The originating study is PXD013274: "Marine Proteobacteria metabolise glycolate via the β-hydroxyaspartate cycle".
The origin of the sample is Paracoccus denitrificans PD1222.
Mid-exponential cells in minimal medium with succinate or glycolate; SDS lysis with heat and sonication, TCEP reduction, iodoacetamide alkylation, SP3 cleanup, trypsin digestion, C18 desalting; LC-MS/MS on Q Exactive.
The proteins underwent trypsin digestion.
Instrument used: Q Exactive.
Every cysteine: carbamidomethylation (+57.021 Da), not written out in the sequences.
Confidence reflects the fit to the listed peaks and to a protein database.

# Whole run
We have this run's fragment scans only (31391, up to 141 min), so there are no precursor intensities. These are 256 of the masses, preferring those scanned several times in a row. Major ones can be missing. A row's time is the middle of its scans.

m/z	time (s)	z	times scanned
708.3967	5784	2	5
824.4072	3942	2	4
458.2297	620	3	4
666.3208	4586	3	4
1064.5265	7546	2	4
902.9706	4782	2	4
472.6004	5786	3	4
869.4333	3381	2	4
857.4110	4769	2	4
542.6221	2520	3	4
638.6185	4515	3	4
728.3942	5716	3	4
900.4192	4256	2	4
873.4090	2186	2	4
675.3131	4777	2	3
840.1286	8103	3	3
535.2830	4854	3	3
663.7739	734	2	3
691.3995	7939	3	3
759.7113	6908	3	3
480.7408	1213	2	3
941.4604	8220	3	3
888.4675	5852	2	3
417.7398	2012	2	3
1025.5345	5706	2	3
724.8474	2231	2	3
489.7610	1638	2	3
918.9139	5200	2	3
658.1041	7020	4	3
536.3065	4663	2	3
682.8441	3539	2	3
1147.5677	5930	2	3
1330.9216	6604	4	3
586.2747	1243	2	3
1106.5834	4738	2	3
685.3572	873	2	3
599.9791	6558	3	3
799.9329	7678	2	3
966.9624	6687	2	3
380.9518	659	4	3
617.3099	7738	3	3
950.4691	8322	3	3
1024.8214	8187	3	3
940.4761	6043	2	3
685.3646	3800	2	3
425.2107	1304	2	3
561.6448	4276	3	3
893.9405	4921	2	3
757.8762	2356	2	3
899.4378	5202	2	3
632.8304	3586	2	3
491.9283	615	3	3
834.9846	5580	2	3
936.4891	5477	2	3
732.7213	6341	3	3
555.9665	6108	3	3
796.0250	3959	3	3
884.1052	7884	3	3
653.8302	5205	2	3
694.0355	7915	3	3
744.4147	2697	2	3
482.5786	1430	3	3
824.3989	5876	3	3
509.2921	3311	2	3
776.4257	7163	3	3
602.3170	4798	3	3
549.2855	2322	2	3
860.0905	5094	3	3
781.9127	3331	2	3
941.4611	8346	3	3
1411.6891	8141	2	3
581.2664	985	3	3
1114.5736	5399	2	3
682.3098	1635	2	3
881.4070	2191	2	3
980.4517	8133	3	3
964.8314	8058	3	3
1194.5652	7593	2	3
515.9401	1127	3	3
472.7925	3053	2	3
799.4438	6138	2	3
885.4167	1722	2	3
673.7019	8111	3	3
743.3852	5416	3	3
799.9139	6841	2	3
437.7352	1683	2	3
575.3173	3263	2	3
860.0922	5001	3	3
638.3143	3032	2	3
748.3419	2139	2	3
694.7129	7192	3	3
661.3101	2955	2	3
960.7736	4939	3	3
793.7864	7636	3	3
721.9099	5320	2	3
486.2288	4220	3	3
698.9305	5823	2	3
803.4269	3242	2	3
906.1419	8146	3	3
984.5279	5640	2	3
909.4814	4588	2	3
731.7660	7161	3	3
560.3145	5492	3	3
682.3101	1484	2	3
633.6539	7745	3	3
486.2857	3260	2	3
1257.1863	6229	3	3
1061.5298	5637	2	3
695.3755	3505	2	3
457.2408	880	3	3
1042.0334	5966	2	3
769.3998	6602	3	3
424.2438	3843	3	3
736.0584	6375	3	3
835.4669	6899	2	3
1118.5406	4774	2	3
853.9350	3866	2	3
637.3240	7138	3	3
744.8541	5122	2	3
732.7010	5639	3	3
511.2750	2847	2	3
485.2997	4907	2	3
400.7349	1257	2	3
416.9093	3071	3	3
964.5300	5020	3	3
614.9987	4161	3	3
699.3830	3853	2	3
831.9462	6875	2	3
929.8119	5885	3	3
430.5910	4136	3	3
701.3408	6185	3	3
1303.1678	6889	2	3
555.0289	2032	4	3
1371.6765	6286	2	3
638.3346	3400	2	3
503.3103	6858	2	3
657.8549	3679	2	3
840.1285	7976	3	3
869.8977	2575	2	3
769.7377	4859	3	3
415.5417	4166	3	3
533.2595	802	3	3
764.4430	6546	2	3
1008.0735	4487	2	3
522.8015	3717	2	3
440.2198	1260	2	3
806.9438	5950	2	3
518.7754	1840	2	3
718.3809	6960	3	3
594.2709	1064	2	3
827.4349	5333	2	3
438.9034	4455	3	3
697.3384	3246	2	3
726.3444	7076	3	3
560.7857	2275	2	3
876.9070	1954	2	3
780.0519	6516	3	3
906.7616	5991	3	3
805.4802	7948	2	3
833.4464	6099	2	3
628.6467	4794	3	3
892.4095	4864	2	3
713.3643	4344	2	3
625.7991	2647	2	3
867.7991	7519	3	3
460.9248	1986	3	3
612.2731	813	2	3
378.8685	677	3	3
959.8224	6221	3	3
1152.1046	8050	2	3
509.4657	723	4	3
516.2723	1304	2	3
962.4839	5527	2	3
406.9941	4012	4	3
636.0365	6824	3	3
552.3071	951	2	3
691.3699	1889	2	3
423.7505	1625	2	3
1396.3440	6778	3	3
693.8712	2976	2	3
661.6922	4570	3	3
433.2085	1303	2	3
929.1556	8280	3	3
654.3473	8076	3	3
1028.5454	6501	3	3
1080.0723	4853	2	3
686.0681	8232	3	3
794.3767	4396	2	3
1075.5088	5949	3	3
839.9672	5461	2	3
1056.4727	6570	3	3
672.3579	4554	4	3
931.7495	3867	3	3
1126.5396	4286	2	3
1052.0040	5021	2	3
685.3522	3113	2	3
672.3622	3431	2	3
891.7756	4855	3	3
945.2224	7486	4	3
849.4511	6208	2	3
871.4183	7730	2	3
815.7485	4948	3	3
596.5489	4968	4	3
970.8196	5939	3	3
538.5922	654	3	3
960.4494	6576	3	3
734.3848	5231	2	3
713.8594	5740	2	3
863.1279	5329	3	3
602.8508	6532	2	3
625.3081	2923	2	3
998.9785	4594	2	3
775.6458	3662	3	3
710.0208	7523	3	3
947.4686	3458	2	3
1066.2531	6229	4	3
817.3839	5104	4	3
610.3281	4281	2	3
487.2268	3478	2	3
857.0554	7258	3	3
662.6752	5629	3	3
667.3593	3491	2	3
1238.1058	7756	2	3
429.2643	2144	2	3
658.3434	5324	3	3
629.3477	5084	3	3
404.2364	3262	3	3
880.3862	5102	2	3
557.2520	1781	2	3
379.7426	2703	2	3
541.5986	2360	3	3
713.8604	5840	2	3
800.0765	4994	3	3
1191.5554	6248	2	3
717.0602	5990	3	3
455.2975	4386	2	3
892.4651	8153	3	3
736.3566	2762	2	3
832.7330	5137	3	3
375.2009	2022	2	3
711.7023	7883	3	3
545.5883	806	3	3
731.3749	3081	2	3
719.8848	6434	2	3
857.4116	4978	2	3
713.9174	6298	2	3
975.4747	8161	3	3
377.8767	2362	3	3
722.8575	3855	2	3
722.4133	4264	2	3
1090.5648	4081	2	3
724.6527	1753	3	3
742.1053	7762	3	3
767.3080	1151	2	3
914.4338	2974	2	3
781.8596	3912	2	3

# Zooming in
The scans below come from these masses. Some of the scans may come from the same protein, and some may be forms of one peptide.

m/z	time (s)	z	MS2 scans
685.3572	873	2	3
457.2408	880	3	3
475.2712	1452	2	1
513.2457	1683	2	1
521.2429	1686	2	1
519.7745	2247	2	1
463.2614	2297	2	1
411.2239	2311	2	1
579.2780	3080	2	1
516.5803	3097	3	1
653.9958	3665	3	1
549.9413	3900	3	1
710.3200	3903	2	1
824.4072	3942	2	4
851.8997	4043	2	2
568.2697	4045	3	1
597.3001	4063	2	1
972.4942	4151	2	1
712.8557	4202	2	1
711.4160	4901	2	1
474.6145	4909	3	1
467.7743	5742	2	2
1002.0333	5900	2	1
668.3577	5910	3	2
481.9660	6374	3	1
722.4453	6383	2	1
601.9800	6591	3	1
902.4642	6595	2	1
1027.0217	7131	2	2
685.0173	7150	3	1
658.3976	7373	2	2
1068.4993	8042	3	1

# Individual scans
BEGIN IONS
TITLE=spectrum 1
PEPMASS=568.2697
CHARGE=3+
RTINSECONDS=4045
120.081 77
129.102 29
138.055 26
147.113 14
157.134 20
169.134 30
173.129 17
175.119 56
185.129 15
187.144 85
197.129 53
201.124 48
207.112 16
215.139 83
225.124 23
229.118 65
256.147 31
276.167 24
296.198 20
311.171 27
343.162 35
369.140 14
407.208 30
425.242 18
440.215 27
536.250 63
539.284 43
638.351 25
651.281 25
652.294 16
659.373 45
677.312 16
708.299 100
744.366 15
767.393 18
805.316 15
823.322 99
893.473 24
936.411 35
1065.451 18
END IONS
Fragment annotation: 708.299 -> y6, 823.322 -> y7, 229.118 -> b2, 536.250 -> y4, 175.119 -> y1, 197.129 -> int(PV), 201.124 -> a2, 539.284 -> b5, 936.411 -> y8, 343.162 -> b3, 407.208 -> y3, 169.134 -> int(PV-CO), 440.215 -> b4, 311.171 -> int(NPV), 638.351 -> b6, 651.281 -> y5, 276.167 -> y2, 296.198 -> int(PVV), 767.393 -> b7, 425.242 -> int(PVVE), 1065.451 -> y9, 805.316 -> y7-H2O
Potential peptides:
* VENPVVELDGDEMTR: near certain, 99%

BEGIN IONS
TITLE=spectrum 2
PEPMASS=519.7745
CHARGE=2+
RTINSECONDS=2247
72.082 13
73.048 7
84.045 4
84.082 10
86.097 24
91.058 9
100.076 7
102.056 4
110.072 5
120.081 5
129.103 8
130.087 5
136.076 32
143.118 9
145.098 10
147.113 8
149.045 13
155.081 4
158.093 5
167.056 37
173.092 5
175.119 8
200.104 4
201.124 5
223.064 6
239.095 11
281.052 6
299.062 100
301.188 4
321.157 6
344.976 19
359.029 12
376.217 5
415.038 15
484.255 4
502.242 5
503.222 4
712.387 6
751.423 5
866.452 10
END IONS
Fragment annotation: 84.082 -> Imm-K-NH3, 145.098 -> a2, 866.452 -> y7, 129.103 -> y1-H2O, 147.113 -> y1, 130.087 -> y1-NH3, 173.092 -> b2, 376.217 -> y6++, 120.081 -> Imm-F, 751.423 -> y6, 484.255 -> y8++, 155.081 -> b2-H2O, 301.188 -> y3
Potential peptides:
* ATDFRFPGK: very likely, 90%

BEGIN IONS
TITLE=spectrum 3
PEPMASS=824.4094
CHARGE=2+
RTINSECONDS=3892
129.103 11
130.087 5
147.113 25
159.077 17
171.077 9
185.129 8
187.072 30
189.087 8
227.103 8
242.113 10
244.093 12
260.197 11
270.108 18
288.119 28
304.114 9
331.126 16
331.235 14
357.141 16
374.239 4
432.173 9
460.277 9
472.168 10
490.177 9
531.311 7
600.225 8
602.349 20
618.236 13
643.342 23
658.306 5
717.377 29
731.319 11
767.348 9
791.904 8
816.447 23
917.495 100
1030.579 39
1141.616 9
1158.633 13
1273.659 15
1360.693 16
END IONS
Fragment annotation: 917.495 -> y9, 1030.579 -> y10, 187.072 -> b2, 717.377 -> y7, 288.119 -> b3, 147.113 -> y1, 816.447 -> y8, 602.349 -> y6, 270.108 -> b3-H2O, 159.077 -> a2, 331.126 -> int(SDQ), 357.141 -> b4-H2O, 1360.693 -> y13, 1273.659 -> y12, 331.235 -> y3, 1158.633 -> y11, 618.236 -> b6, 244.093 -> int(DQ), 260.197 -> y2, 129.103 -> y1-H2O, 731.319 -> b7, 472.168 -> b5-H2O, 432.173 -> int(TSDQ), 171.077 -> int(TS-H2O), 1141.616 -> y11-NH3, 460.277 -> y4, 490.177 -> b5, 304.114 -> int(TSD), 600.225 -> b6-H2O, 185.129 -> int(AI), 189.087 -> int(TS), 531.311 -> y5, 130.087 -> y1-NH3
Potential peptides:
* DATSDQITVDAAEAIK: near certain, 99%

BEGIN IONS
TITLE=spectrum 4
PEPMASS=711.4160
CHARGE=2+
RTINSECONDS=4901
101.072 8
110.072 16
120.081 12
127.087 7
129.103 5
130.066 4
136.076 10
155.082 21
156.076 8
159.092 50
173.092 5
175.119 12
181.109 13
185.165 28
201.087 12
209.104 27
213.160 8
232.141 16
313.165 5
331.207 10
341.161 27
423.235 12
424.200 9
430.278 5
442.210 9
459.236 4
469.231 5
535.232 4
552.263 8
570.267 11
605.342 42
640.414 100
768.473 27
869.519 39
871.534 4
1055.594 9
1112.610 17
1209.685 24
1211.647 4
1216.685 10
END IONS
Fragment annotation: 640.414 -> y6, 159.092 -> Imm-W, 605.342 -> y11++, 869.519 -> y8, 185.165 -> a2, 341.161 -> int(PGW), 768.473 -> y7, 1209.685 -> y11, 155.082 -> int(PG), 232.141 -> y2, 175.119 -> y1, 570.267 -> int(PGWTQ), 331.207 -> y3, 1055.594 -> y9, 442.210 -> int(PGWT), 213.160 -> b2, 101.072 -> Imm-Q, 127.087 -> int(PG-CO), 430.278 -> y4
Potential peptides:
* LVPGWTQPIVVGR: near certain, 99%

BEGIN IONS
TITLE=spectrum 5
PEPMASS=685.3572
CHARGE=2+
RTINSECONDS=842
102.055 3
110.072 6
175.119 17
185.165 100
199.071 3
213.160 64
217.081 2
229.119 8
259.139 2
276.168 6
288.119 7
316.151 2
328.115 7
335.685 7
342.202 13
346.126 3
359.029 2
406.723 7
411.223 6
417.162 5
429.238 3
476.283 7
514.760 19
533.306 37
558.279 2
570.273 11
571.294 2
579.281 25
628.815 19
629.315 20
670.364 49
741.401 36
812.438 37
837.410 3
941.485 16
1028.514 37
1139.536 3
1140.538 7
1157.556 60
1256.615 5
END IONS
Fragment annotation: 185.165 -> a2, 213.160 -> b2, 1157.556 -> y11, 670.364 -> y6, 533.306 -> y5, 1028.514 -> y10, 812.438 -> y8, 741.401 -> y7, 579.281 -> y11++, 629.315 -> b6, 514.760 -> y10++, 628.815 -> y12++, 175.119 -> y1, 941.485 -> y9, 342.202 -> b3, 570.273 -> y11-H2O++, 229.119 -> int(VE), 328.115 -> int(ESE-H2O), 288.119 -> int(SEA), 335.685 -> y6++, 476.283 -> y4, 406.723 -> y8++, 1140.538 -> y11-NH3, 110.072 -> Imm-H, 276.168 -> y2, 411.223 -> b4-H2O, 417.162 -> int(ESEA), 1256.615 -> y12, 346.126 -> int(ESE), 102.055 -> Imm-E, 1139.536 -> y11-H2O, 837.410 -> b8, 199.071 -> int(ES-H2O), 429.238 -> b4, 217.081 -> int(ES), 259.139 -> y2-NH3, 558.279 -> b5, 316.151 -> int(VES)
Potential peptides:
* IVESEAAHGTVTR: near certain, 99%

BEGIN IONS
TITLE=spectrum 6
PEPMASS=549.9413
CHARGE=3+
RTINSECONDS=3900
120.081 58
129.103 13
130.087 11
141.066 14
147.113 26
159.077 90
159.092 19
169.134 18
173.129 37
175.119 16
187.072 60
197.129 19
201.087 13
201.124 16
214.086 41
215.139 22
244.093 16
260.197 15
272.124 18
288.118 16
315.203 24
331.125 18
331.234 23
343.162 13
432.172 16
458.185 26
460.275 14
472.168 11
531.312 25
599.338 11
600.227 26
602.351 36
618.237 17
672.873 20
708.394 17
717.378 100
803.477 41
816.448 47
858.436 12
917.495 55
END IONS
Same neutral mass as scan 3, at another charge and at about the same time. Recurring here: that scan's y2, y3, y4, y5, y6, y7, y8 and y9.
Fragment annotation: 717.378 -> y7, 159.077 -> a2, 187.072 -> b2, 917.495 -> y9, 816.448 -> y8, 173.129 -> int(TV-CO), 602.351 -> y6, 600.227 -> b6-H2O, 147.113 -> y1, 531.312 -> y5, 331.234 -> y3, 215.139 -> int(IT), 197.129 -> int(IT-H2O), 331.125 -> int(SDQ), 272.124 -> int(AAE), 618.237 -> b6, 244.093 -> int(DQ), 201.124 -> int(TV), 432.172 -> int(TSDQ), 288.118 -> b3, 260.197 -> y2, 460.275 -> y4, 129.103 -> y1-H2O, 201.087 -> int(AE), 343.162 -> int(AAEA), 472.168 -> b5-H2O, 130.087 -> y1-NH3
Potential peptides:
* DATSDQITVDAAEAIK: near certain, 99%

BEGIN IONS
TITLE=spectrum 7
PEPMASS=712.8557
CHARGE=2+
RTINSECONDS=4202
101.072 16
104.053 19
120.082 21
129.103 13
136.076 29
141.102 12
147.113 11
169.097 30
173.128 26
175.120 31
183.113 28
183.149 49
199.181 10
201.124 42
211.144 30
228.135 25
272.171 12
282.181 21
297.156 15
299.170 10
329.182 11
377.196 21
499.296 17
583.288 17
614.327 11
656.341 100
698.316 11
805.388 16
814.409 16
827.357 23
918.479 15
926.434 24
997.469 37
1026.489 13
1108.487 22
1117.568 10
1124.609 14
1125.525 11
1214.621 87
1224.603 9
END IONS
Fragment annotation: 201.124 -> b2, 997.469 -> y9, 183.113 -> b2-H2O, 173.128 -> a2, 926.434 -> y8, 827.357 -> y7, 1108.487 -> y10-NH3, 282.181 -> b3-H2O, 120.082 -> Imm-F, 104.053 -> Imm-M, 499.296 -> b5, 583.288 -> y5, 101.072 -> Imm-Q, 129.103 -> y1-H2O, 698.316 -> y6, 1125.525 -> y10, 329.182 -> int(TVQ), 147.113 -> y1, 299.170 -> int(VQA), 1224.603 -> y11
Potential peptides:
* VTVQAVEDGFMTK: near certain, 99%
Likely co-fragmented peptide: LPPAQIEAIDMAR/2 at m/z 712.89, with 175.120 -> y1, 211.144 -> b2, 377.196 -> y3, 805.388 -> y7, 918.479 -> y8, 1117.568 -> y10, 1214.621 -> y11

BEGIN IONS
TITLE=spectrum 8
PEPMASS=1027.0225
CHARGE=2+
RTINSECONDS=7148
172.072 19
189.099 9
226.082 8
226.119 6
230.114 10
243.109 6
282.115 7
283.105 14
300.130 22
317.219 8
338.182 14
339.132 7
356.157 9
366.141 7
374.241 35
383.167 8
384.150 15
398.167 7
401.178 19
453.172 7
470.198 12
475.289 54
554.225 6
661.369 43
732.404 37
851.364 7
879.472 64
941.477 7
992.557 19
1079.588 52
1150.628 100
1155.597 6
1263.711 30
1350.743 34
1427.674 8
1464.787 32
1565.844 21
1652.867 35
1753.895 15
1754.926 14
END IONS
Fragment annotation: 1150.628 -> y11, 879.472 -> y8, 475.289 -> y5, 1079.588 -> y10, 661.369 -> y6, 732.404 -> y7, 374.241 -> y4, 1652.867 -> y16, 1350.743 -> y13, 1464.787 -> y14, 1263.711 -> y12, 300.130 -> b3, 1565.844 -> y15, 992.557 -> y9, 401.178 -> b4, 172.072 -> b2, 384.150 -> b4-NH3, 283.105 -> b3-NH3, 470.198 -> b5-H2O, 230.114 -> int(QT), 383.167 -> b4-H2O, 317.219 -> y3, 243.109 -> int(NQ)
Potential peptides:
* GNQTSTNSIASIFAWTGGLK: near certain, 99%

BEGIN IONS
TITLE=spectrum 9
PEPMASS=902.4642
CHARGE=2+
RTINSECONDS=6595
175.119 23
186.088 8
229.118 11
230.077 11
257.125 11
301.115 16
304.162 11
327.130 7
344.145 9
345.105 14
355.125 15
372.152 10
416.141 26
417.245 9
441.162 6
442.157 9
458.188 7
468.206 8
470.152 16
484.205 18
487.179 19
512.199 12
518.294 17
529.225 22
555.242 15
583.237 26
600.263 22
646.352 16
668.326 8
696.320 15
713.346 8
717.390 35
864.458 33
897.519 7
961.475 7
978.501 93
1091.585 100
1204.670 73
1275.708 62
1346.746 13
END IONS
Fragment annotation: 1091.585 -> y9, 978.501 -> y8, 1204.670 -> y10, 1275.708 -> y11, 717.390 -> y6, 864.458 -> y7, 416.141 -> int(DDNA), 583.237 -> b6-NH3, 175.119 -> y1, 529.225 -> b5, 600.263 -> b6, 518.294 -> y4, 646.352 -> y5, 301.115 -> int(DNA), 696.320 -> b7-NH3, 345.105 -> int(DDN), 1346.746 -> y12, 512.199 -> b5-NH3, 229.118 -> b2, 304.162 -> y2, 257.125 -> int(NAA), 230.077 -> int(DN), 372.152 -> int(DNAA), 417.245 -> y3, 344.145 -> b3, 713.346 -> b7, 186.088 -> int(NA), 458.188 -> b4, 961.475 -> y8-NH3, 441.162 -> b4-NH3
Potential peptides:
* LDDNAALLNFAQTLER: near certain, 99%

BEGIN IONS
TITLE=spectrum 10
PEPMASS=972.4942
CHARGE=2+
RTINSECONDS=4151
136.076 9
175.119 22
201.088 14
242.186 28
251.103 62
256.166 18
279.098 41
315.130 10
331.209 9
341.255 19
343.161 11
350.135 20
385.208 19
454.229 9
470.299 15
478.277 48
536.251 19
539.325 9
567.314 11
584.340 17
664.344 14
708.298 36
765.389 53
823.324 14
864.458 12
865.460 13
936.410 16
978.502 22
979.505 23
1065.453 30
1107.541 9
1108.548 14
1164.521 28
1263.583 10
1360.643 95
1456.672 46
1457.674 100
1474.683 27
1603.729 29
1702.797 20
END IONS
Relative to scan 1, this peptide measures about 241.19 Da heavier. The peaks in common include scan 1's y1, y4, y6, y7, y8 and y9. Moved by the same mass: scan 1's b2 to 470.299 (b4 here), b3 to 584.340 (b5 here).
Fragment annotation: 1360.643 -> y12, 1456.672 -> y13-H2O, 708.298 -> y6, 1065.453 -> y9, 1603.729 -> y14, 242.186 -> b2, 1164.521 -> y10, 1474.683 -> y13, 175.119 -> y1, 1702.797 -> y15, 341.255 -> b3, 536.251 -> y4, 584.340 -> b5, 936.410 -> y8, 470.299 -> b4, 823.324 -> y7, 567.314 -> b5-NH3, 343.161 -> int(VEN), 1263.583 -> y11
Potential peptides:
* IKVENPVVELDGDEMTR: near certain, 99%

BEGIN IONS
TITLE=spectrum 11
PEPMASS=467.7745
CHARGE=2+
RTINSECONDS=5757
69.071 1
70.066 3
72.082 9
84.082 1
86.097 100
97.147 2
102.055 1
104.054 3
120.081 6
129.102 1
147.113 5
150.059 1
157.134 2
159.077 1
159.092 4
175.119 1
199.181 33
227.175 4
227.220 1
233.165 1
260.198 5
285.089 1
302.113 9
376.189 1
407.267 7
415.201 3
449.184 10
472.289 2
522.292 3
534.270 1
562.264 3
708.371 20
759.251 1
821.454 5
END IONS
Fragment annotation: 86.097 -> Imm-L/I, 199.181 -> a2, 708.371 -> y5, 449.184 -> int(WDF), 302.113 -> int(WD), 407.267 -> y3, 120.081 -> Imm-F, 147.113 -> y1, 260.198 -> y2, 821.454 -> y6, 227.175 -> b2, 159.092 -> Imm-W, 522.292 -> y4, 562.264 -> int(IWDF), 129.102 -> y1-H2O, 84.082 -> Imm-K-NH3, 376.189 -> int(DFI)
Potential peptides:
* IIWDFIK: near certain, 99%

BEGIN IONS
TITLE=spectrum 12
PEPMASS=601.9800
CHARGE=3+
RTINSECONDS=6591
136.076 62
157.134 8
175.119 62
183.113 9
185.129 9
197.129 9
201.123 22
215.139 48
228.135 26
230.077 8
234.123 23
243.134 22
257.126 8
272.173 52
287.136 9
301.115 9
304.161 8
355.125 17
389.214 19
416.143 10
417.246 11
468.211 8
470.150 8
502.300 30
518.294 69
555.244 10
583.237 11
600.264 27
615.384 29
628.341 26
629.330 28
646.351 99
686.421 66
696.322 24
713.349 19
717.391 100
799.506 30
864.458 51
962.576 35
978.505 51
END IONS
The same neutral mass as scan 9, in a different charge state and at about the same time. The peaks in common include scan 9's y1, y2, y3, y4, y5, y6, y7 and y8.
Fragment annotation: 717.391 -> y6, 646.351 -> y5, 518.294 -> y4, 175.119 -> y1, 978.505 -> y8, 864.458 -> y7, 215.139 -> int(TL), 629.330 -> y5-NH3, 600.264 -> b6, 628.341 -> y5-H2O, 228.135 -> int(LN), 696.322 -> b7-NH3, 201.123 -> a2, 713.349 -> b7, 583.237 -> b6-NH3, 417.246 -> y3, 416.143 -> int(DDNA), 301.115 -> int(DNA), 287.136 -> y2-NH3, 197.129 -> int(TL-H2O), 185.129 -> int(AL), 257.126 -> int(NAA), 304.161 -> y2, 157.134 -> int(AL-CO), 230.077 -> int(DN)
Potential peptides:
* LDDNAALLNFAQTLER: near certain, 99%
Likely co-fragmented peptide: ELYLALLVDR/2 at m/z 602.85, with 243.134 -> b2, 389.214 -> y3, 502.300 -> y4, 615.384 -> y5, 686.421 -> y6, 799.506 -> y7

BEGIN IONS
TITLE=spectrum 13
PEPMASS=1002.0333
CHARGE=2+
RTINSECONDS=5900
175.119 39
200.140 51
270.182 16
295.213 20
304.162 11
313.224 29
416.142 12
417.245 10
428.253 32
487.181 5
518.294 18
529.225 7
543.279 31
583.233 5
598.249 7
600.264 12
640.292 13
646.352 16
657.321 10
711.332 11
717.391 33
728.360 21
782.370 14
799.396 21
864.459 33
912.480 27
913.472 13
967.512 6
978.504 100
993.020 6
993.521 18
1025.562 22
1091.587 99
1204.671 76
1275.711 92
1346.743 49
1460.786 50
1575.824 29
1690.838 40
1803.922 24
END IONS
Compared with scan 12, this peptide measures about 199.13 Da heavier. Recurring here: that scan's y1, y2, y3, y4, y5, y6, y7 and y8. Moved by the same mass: that scan's b6 to 799.396 (b8 here), b7 to 912.480 (b9 here).
Fragment annotation: 978.504 -> y8, 1091.587 -> y9, 1275.711 -> y11, 1204.671 -> y10, 200.140 -> b2, 1460.786 -> y13, 1346.743 -> y12, 1690.838 -> y15, 175.119 -> y1, 864.459 -> y7, 717.391 -> y6, 428.253 -> b4, 543.279 -> b5, 1575.824 -> y14, 313.224 -> b3, 912.480 -> b9, 1803.922 -> y16, 1025.562 -> b10, 799.396 -> b8, 728.360 -> b7, 295.213 -> b3-H2O, 993.521 -> precursor-NH3++, 518.294 -> y4, 646.352 -> y5, 782.370 -> b8-NH3, 640.292 -> b6-NH3, 416.142 -> int(DDNA), 711.332 -> b7-NH3, 304.162 -> y2, 657.321 -> b6, 417.245 -> y3, 993.020 -> precursor-H2O++
Potential peptides:
* AKLDDNAALLNFAQTLER: near certain, 99%

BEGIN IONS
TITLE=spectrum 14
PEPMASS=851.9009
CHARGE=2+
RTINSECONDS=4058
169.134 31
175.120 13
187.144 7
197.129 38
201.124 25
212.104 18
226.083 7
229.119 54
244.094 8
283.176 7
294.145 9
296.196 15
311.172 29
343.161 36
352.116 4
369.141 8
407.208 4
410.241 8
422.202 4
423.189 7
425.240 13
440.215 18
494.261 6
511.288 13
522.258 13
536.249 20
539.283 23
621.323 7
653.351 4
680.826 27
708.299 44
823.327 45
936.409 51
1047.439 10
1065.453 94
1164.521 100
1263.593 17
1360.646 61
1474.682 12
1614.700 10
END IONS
Same neutral mass as scan 1, in a different charge state and at about the same time. The peaks in common include that scan's b5, y1, y3, y4, y6, y7, y8 and y9.
Fragment annotation: 1164.521 -> y10, 1065.453 -> y9, 1360.646 -> y12, 229.119 -> b2, 936.409 -> y8, 823.327 -> y7, 708.299 -> y6, 197.129 -> int(PV), 343.161 -> b3, 169.134 -> int(PV-CO), 311.172 -> int(NPV), 680.826 -> y12++, 201.124 -> a2, 539.283 -> b5, 536.249 -> y4, 440.215 -> b4, 212.104 -> int(NP), 1263.593 -> y11, 296.196 -> int(PVV), 522.258 -> b5-NH3, 425.240 -> int(PVVE), 511.288 -> a5, 175.120 -> y1, 1474.682 -> y13, 1047.439 -> y9-H2O, 410.241 -> int(NPVV), 244.094 -> int(EN), 226.083 -> int(EN-H2O), 423.189 -> b4-NH3, 621.323 -> b6-NH3, 422.202 -> b4-H2O, 407.208 -> y3, 653.351 -> int(PVVELD)
Potential peptides:
* VENPVVELDGDEMTR: near certain, 99%

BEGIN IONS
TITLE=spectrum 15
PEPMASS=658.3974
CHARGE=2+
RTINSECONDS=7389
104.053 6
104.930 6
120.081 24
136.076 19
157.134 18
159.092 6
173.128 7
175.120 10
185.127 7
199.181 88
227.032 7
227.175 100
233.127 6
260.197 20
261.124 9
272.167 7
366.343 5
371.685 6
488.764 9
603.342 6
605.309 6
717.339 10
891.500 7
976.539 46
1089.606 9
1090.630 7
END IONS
Fragment annotation: 227.175 -> b2, 199.181 -> a2, 976.539 -> y8, 260.197 -> y2, 136.076 -> Imm-Y, 261.124 -> int(PY), 488.764 -> y8++, 1089.606 -> y9, 603.342 -> y5, 233.127 -> int(PY-CO)
Potential peptides:
* LILPYLDLDLK: toss-up, 45%
* LILPYLDIDLK: toss-up, 45%
I/L variants: identical fragment masses.

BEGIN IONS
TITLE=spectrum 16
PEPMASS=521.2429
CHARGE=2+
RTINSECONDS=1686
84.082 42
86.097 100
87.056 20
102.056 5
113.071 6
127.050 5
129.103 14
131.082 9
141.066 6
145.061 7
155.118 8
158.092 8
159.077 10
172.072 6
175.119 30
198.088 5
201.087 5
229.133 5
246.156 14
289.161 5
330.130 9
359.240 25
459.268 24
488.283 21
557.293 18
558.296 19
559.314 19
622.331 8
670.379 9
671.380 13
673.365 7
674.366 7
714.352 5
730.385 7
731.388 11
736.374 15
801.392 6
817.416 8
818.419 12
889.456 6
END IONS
Fragment annotation: 86.097 -> Imm-L/I, 175.119 -> y1, 459.268 -> y4, 87.056 -> Imm-N, 736.374 -> y6, 159.077 -> b2, 131.082 -> a2, 622.331 -> y5, 158.092 -> y1-NH3, 141.066 -> b2-H2O, 289.161 -> y2
Potential peptides:
* ASM[Oxidation]NYGLNR: near certain, 99%

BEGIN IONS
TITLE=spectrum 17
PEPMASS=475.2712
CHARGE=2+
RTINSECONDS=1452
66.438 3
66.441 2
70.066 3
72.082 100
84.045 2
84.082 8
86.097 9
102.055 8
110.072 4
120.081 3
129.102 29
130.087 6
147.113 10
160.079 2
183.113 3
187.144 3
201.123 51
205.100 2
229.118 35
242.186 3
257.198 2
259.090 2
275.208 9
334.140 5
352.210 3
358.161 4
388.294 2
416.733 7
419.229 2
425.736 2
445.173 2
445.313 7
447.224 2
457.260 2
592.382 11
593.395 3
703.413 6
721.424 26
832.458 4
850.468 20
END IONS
Fragment annotation: 72.082 -> Imm-V, 201.123 -> a2, 229.118 -> b2, 129.102 -> y1-H2O, 721.424 -> y6, 850.468 -> y7, 592.382 -> y5, 147.113 -> y1, 275.208 -> y2, 86.097 -> Imm-L/I, 84.082 -> Imm-K-NH3, 102.055 -> Imm-E, 445.313 -> y4, 416.733 -> y7-H2O++, 703.413 -> y6-H2O, 130.087 -> y1-NH3, 334.140 -> int(EFG), 832.458 -> y7-H2O, 358.161 -> b3, 242.186 -> int(LK), 352.210 -> y6-H2O++, 120.081 -> Imm-F, 425.736 -> y7++, 257.198 -> y2-H2O, 84.045 -> Imm-E-H2O, 388.294 -> y3, 447.224 -> int(EFGL)
Potential peptides:
* VEEFGLKK: near certain, 99%

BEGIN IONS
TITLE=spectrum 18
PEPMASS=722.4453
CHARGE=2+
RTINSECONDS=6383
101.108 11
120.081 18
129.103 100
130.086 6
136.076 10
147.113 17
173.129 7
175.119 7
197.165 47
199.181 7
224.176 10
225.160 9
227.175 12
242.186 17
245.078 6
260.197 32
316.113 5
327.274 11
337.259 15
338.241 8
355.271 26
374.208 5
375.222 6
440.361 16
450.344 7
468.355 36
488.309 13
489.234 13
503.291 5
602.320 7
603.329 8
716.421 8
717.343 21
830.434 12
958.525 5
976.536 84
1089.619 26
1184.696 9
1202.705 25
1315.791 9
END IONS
Fragment annotation: 129.103 -> y1-H2O, 976.536 -> y8, 468.355 -> b4, 260.197 -> y2, 1089.619 -> y9, 355.271 -> b3, 1202.705 -> y10, 717.343 -> int(PYLDLD), 147.113 -> y1, 242.186 -> b2, 440.361 -> a4, 337.259 -> b3-H2O, 488.309 -> y4, 489.234 -> int(PYLD), 227.175 -> int(LI), 327.274 -> a3, 101.108 -> a1, 224.176 -> b2-H2O, 136.076 -> Imm-Y, 1184.696 -> b10, 1315.791 -> y11, 225.160 -> b2-NH3, 338.241 -> b3-NH3, 716.421 -> y6, 199.181 -> int(LI-CO), 602.320 -> int(PYLDL), 450.344 -> b4-H2O, 130.086 -> y1-NH3, 375.222 -> y3, 374.208 -> int(LPY), 958.525 -> y8-H2O
Potential peptides:
* KLILPYLDLDLK: toss-up, 50%
* KLILPYLDIDLK: toss-up, 50%
I/L variants: identical fragment masses.

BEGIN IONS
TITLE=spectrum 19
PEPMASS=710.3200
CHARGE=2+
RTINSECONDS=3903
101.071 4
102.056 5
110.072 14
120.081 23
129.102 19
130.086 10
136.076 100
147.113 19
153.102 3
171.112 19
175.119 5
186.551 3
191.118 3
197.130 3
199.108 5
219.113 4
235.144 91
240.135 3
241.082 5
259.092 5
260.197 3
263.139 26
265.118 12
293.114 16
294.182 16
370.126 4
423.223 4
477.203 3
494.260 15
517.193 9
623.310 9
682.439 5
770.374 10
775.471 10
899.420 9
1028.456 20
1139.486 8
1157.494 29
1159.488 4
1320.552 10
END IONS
Fragment annotation: 136.076 -> Imm-Y, 235.144 -> a2, 1157.494 -> y9, 263.139 -> b2, 120.081 -> Imm-F, 1028.456 -> y8, 147.113 -> y1, 129.102 -> y1-H2O, 293.114 -> int(YE), 294.182 -> y2, 494.260 -> y4, 265.118 -> int(YE-CO), 130.086 -> y1-NH3, 770.374 -> y6, 1320.552 -> y10, 899.420 -> y7, 623.310 -> y5, 1139.486 -> y9-H2O, 241.082 -> int(EE-H2O), 259.092 -> int(EE), 102.056 -> Imm-E, 423.223 -> y3
Potential peptides:
* VYEEEFEAEFK: near certain, 99%

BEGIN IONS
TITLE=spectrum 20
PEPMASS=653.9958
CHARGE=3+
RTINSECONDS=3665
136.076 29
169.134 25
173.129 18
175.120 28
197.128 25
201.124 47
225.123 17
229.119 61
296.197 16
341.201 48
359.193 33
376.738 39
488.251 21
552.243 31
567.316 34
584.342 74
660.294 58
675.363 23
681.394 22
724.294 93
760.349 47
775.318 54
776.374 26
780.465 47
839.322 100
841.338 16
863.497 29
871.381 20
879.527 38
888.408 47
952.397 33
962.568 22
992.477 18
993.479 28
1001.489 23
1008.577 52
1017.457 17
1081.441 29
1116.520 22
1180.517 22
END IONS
Against scan 10, this peptide measures about 15.99 Da heavier. The peaks in common include that scan's b5 and y1. Shifted by that mass: that scan's y4 to 552.243, y6 to 724.294, y7 to 839.322, y8 to 952.397, y9 to 1081.441.
Fragment annotation: 839.322 -> y7, 724.294 -> y6, 584.342 -> b5, 229.119 -> int(VE), 660.294 -> y6-CH4SO, 775.318 -> y7-CH4SO, 1008.577 -> b9, 341.201 -> b6++, 780.465 -> b7, 888.408 -> y8-CH4SO, 201.124 -> int(VE-CO), 879.527 -> b8, 567.316 -> b5-NH3, 952.397 -> y8, 552.243 -> y4, 1081.441 -> y9, 175.120 -> y1, 169.134 -> int(PV-CO), 197.128 -> int(PV), 681.394 -> b6, 1180.517 -> y10, 1116.520 -> y10-CH4SO, 488.251 -> y4-CH4SO, 1017.457 -> y9-CH4SO, 296.197 -> int(PVV)
Potential peptides:
* IKVENPVVELDGDEM[Oxidation]TR: near certain, 99%

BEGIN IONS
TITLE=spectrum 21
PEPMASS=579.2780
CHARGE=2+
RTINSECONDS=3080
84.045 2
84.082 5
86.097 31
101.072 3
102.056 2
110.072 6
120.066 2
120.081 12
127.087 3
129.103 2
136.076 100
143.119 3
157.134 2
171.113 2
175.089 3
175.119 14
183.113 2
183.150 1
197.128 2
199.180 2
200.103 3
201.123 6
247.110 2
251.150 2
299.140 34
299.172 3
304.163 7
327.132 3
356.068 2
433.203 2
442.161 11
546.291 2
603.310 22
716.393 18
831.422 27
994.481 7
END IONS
Fragment annotation: 136.076 -> Imm-Y, 299.140 -> a2, 86.097 -> Imm-L/I, 831.422 -> y7, 603.310 -> y5, 716.393 -> y6, 175.119 -> y1, 442.161 -> b3, 994.481 -> y8, 304.163 -> y2, 327.132 -> b2, 143.119 -> int(LG-CO), 84.045 -> Imm-E-H2O, 102.056 -> Imm-E, 433.203 -> y3, 546.291 -> y4, 171.113 -> int(LG)
Potential peptides:
* YYDLGIEER: near certain, 99%

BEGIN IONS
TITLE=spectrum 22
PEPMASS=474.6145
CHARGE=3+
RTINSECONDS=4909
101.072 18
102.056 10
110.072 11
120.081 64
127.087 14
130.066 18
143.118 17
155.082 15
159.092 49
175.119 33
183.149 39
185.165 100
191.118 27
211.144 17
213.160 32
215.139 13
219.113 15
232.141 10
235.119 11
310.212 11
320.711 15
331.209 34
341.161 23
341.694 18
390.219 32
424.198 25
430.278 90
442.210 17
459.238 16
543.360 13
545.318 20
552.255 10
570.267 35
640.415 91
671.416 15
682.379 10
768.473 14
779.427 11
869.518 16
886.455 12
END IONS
Same neutral mass as scan 4, in a different charge state and at about the same time. The peaks in common include that scan's b2, y1, y2, y3, y4, y6, y7 and y8.
Fragment annotation: 185.165 -> a2, 640.415 -> y6, 430.278 -> y4, 159.092 -> Imm-W, 183.149 -> int(PI-CO), 570.267 -> int(PGWTQ), 331.209 -> y3, 175.119 -> y1, 213.160 -> b2, 341.161 -> int(PGW), 101.072 -> Imm-Q, 442.210 -> int(PGWT), 211.144 -> int(PI), 869.518 -> y8, 320.711 -> y6++, 155.082 -> int(PG), 127.087 -> int(PG-CO), 768.473 -> y7, 543.360 -> y5, 310.212 -> b3, 232.141 -> y2
Potential peptides:
* LVPGWTQPIVVGR: near certain, 99%

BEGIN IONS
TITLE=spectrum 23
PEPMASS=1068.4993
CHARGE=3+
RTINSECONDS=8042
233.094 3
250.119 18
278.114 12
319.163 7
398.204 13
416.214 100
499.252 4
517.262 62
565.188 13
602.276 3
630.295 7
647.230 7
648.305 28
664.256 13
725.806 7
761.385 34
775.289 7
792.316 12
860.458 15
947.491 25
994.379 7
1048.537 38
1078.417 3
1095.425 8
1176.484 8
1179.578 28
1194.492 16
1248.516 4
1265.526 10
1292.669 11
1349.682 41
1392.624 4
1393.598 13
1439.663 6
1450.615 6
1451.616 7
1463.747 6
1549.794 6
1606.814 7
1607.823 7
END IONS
Fragment annotation: 416.214 -> y4, 517.262 -> y5, 1349.682 -> y13, 1048.537 -> y10, 761.385 -> y7, 1179.578 -> y11, 648.305 -> y6, 947.491 -> y9, 250.119 -> a2, 1194.492 -> b11, 860.458 -> y8, 664.256 -> b6, 1393.598 -> b13, 398.204 -> y4-H2O, 565.188 -> b5, 278.114 -> b2, 792.316 -> b7, 1292.669 -> y12, 1265.526 -> b12, 1176.484 -> b11-H2O, 1095.425 -> b10, 319.163 -> y3, 1607.823 -> y16 iso1, 994.379 -> b9, 630.295 -> y6-H2O, 1606.814 -> y16, 775.289 -> b7-NH3, 1451.616 -> b14 iso1, 647.230 -> b6-NH3, 1450.615 -> b14, 1549.794 -> y15, 1248.516 -> b12-NH3, 499.252 -> y5-H2O, 1078.417 -> b10-NH3, 233.094 -> int(MT)
Potential peptides:
* NYDGDVQSDTVAQGFGSLGLMTSVLMTPDGK: near certain, 99%

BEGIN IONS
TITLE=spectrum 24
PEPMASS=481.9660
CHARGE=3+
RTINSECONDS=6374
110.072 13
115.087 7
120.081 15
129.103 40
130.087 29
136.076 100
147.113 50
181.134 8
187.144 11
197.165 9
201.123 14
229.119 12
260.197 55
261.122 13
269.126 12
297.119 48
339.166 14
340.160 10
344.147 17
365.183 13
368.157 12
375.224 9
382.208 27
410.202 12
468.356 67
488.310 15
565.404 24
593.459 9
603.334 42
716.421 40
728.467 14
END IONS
Fragment annotation: 136.076 -> Imm-Y, 468.356 -> b4, 260.197 -> y2, 147.113 -> y1, 603.334 -> y5, 129.103 -> y1-H2O, 716.421 -> y6, 130.087 -> y1-NH3, 565.404 -> b5, 344.147 -> int(DLD), 488.310 -> y4, 728.467 -> b6, 201.123 -> int(LD-CO), 261.122 -> int(PY), 229.119 -> int(LD), 375.224 -> y3
Potential peptides:
* KLILPYLDLDLK: toss-up, 50%
* KLILPYLDIDLK: toss-up, 50%
I/L variants: identical fragment masses.

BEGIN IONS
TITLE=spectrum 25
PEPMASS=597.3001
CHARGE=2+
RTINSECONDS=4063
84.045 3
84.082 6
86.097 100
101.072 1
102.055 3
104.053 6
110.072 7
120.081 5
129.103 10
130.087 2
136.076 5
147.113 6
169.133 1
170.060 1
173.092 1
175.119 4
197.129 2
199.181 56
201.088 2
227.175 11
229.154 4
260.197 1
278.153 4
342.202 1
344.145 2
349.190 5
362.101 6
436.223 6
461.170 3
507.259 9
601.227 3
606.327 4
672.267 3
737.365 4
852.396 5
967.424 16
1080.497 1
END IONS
Fragment annotation: 86.097 -> Imm-L/I, 199.181 -> a2, 967.424 -> y9, 227.175 -> b2, 129.103 -> y1-H2O, 507.259 -> y5, 84.082 -> Imm-K-NH3, 362.101 -> int(DDM), 436.223 -> y4, 147.113 -> y1, 104.053 -> Imm-M, 349.190 -> y3, 852.396 -> y8, 737.365 -> y7, 606.327 -> y6, 278.153 -> y2, 461.170 -> int(DDMV), 130.087 -> y1-NH3, 344.145 -> int(IDD), 342.202 -> b3, 1080.497 -> y10
Potential peptides:
* LIDDMVASAMK: near certain, 99%

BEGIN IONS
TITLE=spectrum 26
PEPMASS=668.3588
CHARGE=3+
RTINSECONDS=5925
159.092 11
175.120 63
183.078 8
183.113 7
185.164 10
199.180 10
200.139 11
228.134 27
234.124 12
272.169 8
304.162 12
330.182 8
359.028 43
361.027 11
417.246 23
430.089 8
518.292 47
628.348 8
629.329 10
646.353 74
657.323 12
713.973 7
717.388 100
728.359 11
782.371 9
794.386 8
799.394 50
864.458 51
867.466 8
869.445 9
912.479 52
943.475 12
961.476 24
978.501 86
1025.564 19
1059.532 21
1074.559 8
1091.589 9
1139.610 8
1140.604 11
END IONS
Same neutral mass as scan 13, in a different charge state and at about the same time. Shared peaks include that scan's y2, y3, y4, y5, y6, y7, y8 and y9.
Fragment annotation: 717.388 -> y6, 978.501 -> y8, 646.353 -> y5, 175.120 -> y1, 912.479 -> b9, 864.458 -> y7, 799.394 -> b8, 518.292 -> y4, 228.134 -> int(LN), 961.476 -> y8-NH3, 417.246 -> y3, 1025.564 -> b10, 657.323 -> b6, 304.162 -> y2, 728.359 -> b7, 200.139 -> b2, 1140.604 -> b11 iso1, 629.329 -> y5-NH3, 1091.589 -> y9, 782.371 -> b8-NH3, 628.348 -> y5-H2O, 1074.559 -> y9-NH3, 1139.610 -> b11, 183.113 -> b2-NH3
Potential peptides:
* AKLDDNAALLNFAQTLER: near certain, 99%

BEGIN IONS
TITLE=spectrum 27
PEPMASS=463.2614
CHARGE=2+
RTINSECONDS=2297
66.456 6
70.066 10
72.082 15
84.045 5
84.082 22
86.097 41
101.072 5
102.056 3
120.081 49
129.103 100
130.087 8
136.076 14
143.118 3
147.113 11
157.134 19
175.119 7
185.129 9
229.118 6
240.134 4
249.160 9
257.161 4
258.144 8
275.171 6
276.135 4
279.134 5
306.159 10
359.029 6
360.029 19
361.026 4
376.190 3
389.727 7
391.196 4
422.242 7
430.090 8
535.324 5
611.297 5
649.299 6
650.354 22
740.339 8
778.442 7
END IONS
Fragment annotation: 129.103 -> y1-H2O, 120.081 -> Imm-F, 86.097 -> Imm-L/I, 84.082 -> Imm-K-NH3, 650.354 -> y5, 147.113 -> y1, 130.087 -> y1-NH3, 258.144 -> y2-NH3, 389.727 -> y6++, 422.242 -> y3, 778.442 -> y6, 275.171 -> y2, 101.072 -> Imm-Q, 535.324 -> y4, 84.045 -> Imm-Q-NH3, 257.161 -> y2-H2O, 391.196 -> b3, 376.190 -> int(DLF)
Potential peptides:
* FKDLFQK: near certain, 99%

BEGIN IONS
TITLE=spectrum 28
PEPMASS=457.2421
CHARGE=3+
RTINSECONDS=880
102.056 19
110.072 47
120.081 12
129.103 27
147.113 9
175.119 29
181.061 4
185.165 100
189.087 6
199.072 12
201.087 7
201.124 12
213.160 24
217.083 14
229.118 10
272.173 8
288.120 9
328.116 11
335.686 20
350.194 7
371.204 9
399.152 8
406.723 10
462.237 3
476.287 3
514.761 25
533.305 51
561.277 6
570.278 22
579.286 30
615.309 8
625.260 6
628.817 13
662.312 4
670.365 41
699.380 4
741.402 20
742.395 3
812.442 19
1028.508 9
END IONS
Same neutral mass as scan 5, at another charge. Recurring here: scan 5's y6++, y7, y8, y8++, y10, y10++, y11++ and y12++.
Fragment annotation: 185.165 -> a2, 533.305 -> y5, 110.072 -> Imm-H, 670.365 -> y6, 579.286 -> y11++, 175.119 -> y1, 514.761 -> y10++, 213.160 -> b2, 570.278 -> y11-H2O++, 741.402 -> y7, 335.686 -> y6++, 102.056 -> Imm-E, 812.442 -> y8, 217.083 -> int(ES), 628.817 -> y12++, 199.072 -> int(ES-H2O), 201.124 -> int(TV), 406.723 -> y8++, 229.118 -> int(VE), 288.120 -> int(SEA), 1028.508 -> y10, 371.204 -> y7++, 201.087 -> int(EA), 189.087 -> int(ES-CO), 462.237 -> y9-H2O++, 476.287 -> y4
Potential peptides:
* IVESEAAHGTVTR: near certain, 99%

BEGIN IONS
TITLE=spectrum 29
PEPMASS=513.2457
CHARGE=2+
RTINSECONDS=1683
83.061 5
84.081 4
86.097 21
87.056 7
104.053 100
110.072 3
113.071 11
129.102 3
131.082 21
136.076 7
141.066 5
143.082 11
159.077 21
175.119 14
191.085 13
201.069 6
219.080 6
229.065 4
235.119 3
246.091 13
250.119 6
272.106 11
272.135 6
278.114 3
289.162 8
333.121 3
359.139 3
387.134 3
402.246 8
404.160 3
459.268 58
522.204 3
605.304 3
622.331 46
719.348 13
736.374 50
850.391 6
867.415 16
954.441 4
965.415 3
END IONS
Relative to scan 16, the neutral mass is about 15.99 Da lighter. Recurring here: that scan's b2, y1, y2, y4, y5 and y6.
Fragment annotation: 104.053 -> Imm-M, 459.268 -> y4, 736.374 -> y6, 622.331 -> y5, 131.082 -> a2, 159.077 -> b2, 86.097 -> Imm-L/I, 867.415 -> y7, 175.119 -> y1, 719.348 -> y6-NH3, 191.085 -> int(SM-CO), 246.091 -> int(MN), 272.106 -> b3-H2O, 289.162 -> y2, 402.246 -> y3, 136.076 -> Imm-Y, 87.056 -> Imm-N, 201.069 -> int(SM-H2O), 850.391 -> y7-NH3, 219.080 -> int(SM), 250.119 -> int(NY-CO), 272.135 -> y2-NH3, 141.066 -> b2-H2O, 954.441 -> y8, 333.121 -> int(SMN), 605.304 -> y5-NH3, 404.160 -> b4, 278.114 -> int(NY), 387.134 -> b4-NH3
Potential peptides:
* ASMNYGLNR: near certain, 99%

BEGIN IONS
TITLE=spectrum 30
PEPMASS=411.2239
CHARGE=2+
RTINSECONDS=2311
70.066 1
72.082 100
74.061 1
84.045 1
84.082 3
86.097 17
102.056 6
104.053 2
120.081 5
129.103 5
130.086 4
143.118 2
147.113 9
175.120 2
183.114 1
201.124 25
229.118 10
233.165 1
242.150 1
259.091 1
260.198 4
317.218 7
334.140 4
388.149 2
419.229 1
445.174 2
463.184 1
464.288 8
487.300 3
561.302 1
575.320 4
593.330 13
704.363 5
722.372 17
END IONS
Against scan 17, the neutral mass is about 128.09 Da lighter. Shared peaks include scan 17's b2 and y1. Shifted by that mass: scan 17's y3 to 260.198 (y2 here), y4 to 317.218 (y3 here), y5 to 464.288 (y4 here), y6 to 593.330 (y5 here), y7 to 722.372 (y6 here).
Fragment annotation: 72.082 -> Imm-V, 201.124 -> a2, 86.097 -> Imm-L/I, 722.372 -> y6, 593.330 -> y5, 229.118 -> b2, 147.113 -> y1, 464.288 -> y4, 317.218 -> y3, 102.056 -> Imm-E, 120.081 -> Imm-F, 129.103 -> y1-H2O, 704.363 -> y6-H2O, 575.320 -> y5-H2O, 334.140 -> int(EFG), 260.198 -> y2, 130.086 -> y1-NH3, 84.082 -> Imm-K-NH3, 463.184 -> int(EEFG), 259.091 -> int(EE), 84.045 -> Imm-E-H2O
Potential peptides:
* VEEFGLK: near certain, 99%

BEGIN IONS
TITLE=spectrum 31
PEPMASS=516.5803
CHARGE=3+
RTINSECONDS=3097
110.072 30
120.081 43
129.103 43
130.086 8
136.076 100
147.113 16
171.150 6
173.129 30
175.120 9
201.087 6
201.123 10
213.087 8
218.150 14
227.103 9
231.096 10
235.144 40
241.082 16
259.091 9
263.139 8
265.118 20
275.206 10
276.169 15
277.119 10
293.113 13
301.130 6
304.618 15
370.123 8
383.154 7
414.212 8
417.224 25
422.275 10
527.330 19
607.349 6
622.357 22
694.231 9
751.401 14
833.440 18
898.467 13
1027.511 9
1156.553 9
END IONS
Relative to scan 19, this peptide measures about 128.09 Da heavier. The peaks in common include that scan's b2 and y1. Moved by the same mass: scan 19's y2 to 422.275 (y3 here), y4 to 622.357 (y5 here), y5 to 751.401 (y6 here), y6 to 898.467 (y7 here), y7 to 1027.511 (y8 here).
Fragment annotation: 136.076 -> Imm-Y, 120.081 -> Imm-F, 129.103 -> y1-H2O, 235.144 -> a2, 622.357 -> y5, 265.118 -> int(YE-CO), 241.082 -> int(EE-H2O), 147.113 -> y1, 276.169 -> int(FK), 751.401 -> y6, 898.467 -> y7, 293.113 -> int(YE), 231.096 -> int(EE-CO), 277.119 -> int(EF), 275.206 -> y2, 422.275 -> y3, 1027.511 -> y8, 1156.553 -> y9, 259.091 -> int(EE), 263.139 -> b2, 130.086 -> y1-NH3, 201.087 -> int(EA)
Potential peptides:
* VYEEEFEAEFKK: near certain, 99%

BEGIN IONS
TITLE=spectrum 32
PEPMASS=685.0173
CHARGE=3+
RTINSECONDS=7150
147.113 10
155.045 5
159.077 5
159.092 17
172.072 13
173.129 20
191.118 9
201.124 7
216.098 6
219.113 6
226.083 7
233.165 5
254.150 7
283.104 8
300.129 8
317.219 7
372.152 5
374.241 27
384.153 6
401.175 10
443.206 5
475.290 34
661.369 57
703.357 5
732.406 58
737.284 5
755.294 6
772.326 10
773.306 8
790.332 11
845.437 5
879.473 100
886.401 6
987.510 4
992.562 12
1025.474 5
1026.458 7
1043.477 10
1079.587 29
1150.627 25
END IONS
Same neutral mass as scan 8, in a different charge state and at about the same time. The peaks in common include that scan's y4, y5, y6, y7, y8, y9, y10 and y11.
Fragment annotation: 879.473 -> y8, 732.406 -> y7, 661.369 -> y6, 475.290 -> y5, 1079.587 -> y10, 374.241 -> y4, 1150.627 -> y11, 173.129 -> int(SI-CO), 159.092 -> Imm-W, 172.072 -> b2, 992.562 -> y9, 790.332 -> b8, 147.113 -> y1, 401.175 -> b4, 1043.477 -> b11-H2O, 772.326 -> b8-H2O, 191.118 -> int(FA-CO), 300.129 -> b3, 773.306 -> b8-NH3, 283.104 -> b3-NH3, 201.124 -> int(SI), 317.219 -> y3, 216.098 -> int(TN), 219.113 -> int(FA), 384.153 -> b4-NH3, 155.045 -> b2-NH3, 159.077 -> int(AS)
Potential peptides:
* GNQTSTNSIASIFAWTGGLK: near certain, 99%

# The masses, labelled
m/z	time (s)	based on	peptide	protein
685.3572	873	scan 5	IVESEAAHGTVTR	Isocitrate dehydrogenase [NADP] (A1B6A1)
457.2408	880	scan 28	IVESEAAHGTVTR	Isocitrate dehydrogenase [NADP] (A1B6A1)
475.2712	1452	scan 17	VEEFGLKK	Isocitrate dehydrogenase [NADP] (A1B6A1)
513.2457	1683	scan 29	ASMNYGLNR	Isocitrate dehydrogenase [NADP] (A1B6A1)
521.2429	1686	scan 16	ASM[Oxidation]NYGLNR	Isocitrate dehydrogenase [NADP] (A1B6A1)
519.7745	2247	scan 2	ATDFRFPGK	Isocitrate dehydrogenase [NADP] (A1B6A1)
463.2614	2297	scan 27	FKDLFQK	Isocitrate dehydrogenase [NADP] (A1B6A1)
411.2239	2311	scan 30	VEEFGLK	Isocitrate dehydrogenase [NADP] (A1B6A1)
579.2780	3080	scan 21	YYDLGIEER	Isocitrate dehydrogenase [NADP] (A1B6A1)
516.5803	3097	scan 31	VYEEEFEAEFKK	Isocitrate dehydrogenase [NADP] (A1B6A1)
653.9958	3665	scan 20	IKVENPVVELDGDEM[Oxidation]TR	Isocitrate dehydrogenase [NADP] (A1B6A1)
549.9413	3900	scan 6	DATSDQITVDAAEAIK	Isocitrate dehydrogenase [NADP] (A1B6A1)
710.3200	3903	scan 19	VYEEEFEAEFK	Isocitrate dehydrogenase [NADP] (A1B6A1)
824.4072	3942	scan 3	DATSDQITVDAAEAIK	Isocitrate dehydrogenase [NADP] (A1B6A1)
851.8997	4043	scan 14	VENPVVELDGDEMTR	Isocitrate dehydrogenase [NADP] (A1B6A1)
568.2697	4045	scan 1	VENPVVELDGDEMTR	Isocitrate dehydrogenase [NADP] (A1B6A1)
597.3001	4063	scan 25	LIDDMVASAMK	Isocitrate dehydrogenase [NADP] (A1B6A1)
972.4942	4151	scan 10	IKVENPVVELDGDEMTR	Isocitrate dehydrogenase [NADP] (A1B6A1)
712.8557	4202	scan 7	VTVQAVEDGFMTK	Isocitrate dehydrogenase [NADP] (A1B6A1)
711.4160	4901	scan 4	LVPGWTQPIVVGR	Isocitrate dehydrogenase [NADP] (A1B6A1)
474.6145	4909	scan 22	LVPGWTQPIVVGR	Isocitrate dehydrogenase [NADP] (A1B6A1)
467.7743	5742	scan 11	IIWDFIK	Isocitrate dehydrogenase [NADP] (A1B6A1)
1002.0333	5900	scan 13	AKLDDNAALLNFAQTLER	Isocitrate dehydrogenase [NADP] (A1B6A1)
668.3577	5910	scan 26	AKLDDNAALLNFAQTLER	Isocitrate dehydrogenase [NADP] (A1B6A1)
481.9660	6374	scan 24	KLILPYLDLDLK (I or L uncertain)	Isocitrate dehydrogenase [NADP] (A1B6A1)
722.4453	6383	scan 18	KLILPYLDLDLK (I or L uncertain)	Isocitrate dehydrogenase [NADP] (A1B6A1)
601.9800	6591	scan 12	LDDNAALLNFAQTLER	Isocitrate dehydrogenase [NADP] (A1B6A1)
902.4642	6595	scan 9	LDDNAALLNFAQTLER	Isocitrate dehydrogenase [NADP] (A1B6A1)
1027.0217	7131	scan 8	GNQTSTNSIASIFAWTGGLK	Isocitrate dehydrogenase [NADP] (A1B6A1)
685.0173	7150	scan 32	GNQTSTNSIASIFAWTGGLK	Isocitrate dehydrogenase [NADP] (A1B6A1)
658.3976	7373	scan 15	LILPYLDLDLK (I or L uncertain)	Isocitrate dehydrogenase [NADP] (A1B6A1)
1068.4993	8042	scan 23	NYDGDVQSDTVAQGFGSLGLMTSVLMTPDGK	Isocitrate dehydrogenase [NADP] (A1B6A1)

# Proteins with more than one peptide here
- Scans 1, 2, 3, 4, 5, 6, 7, 8, 9, 10, 11, 12, 13, 14, 15, 16, 17, 18, 19, 20, 21, 22, 23, 24, 25, 26, 27, 28, 29, 30, 31 and 32: 22 peptides of Isocitrate dehydrogenase [NADP] (Pden_2961, A1B6A1). These scans cover residues 4-27, 29-65, 83-90, 120-132, 141-149, 193-201, 221-239, 248-258, 269-312, 320-339 and 342-372 of its 404 residues.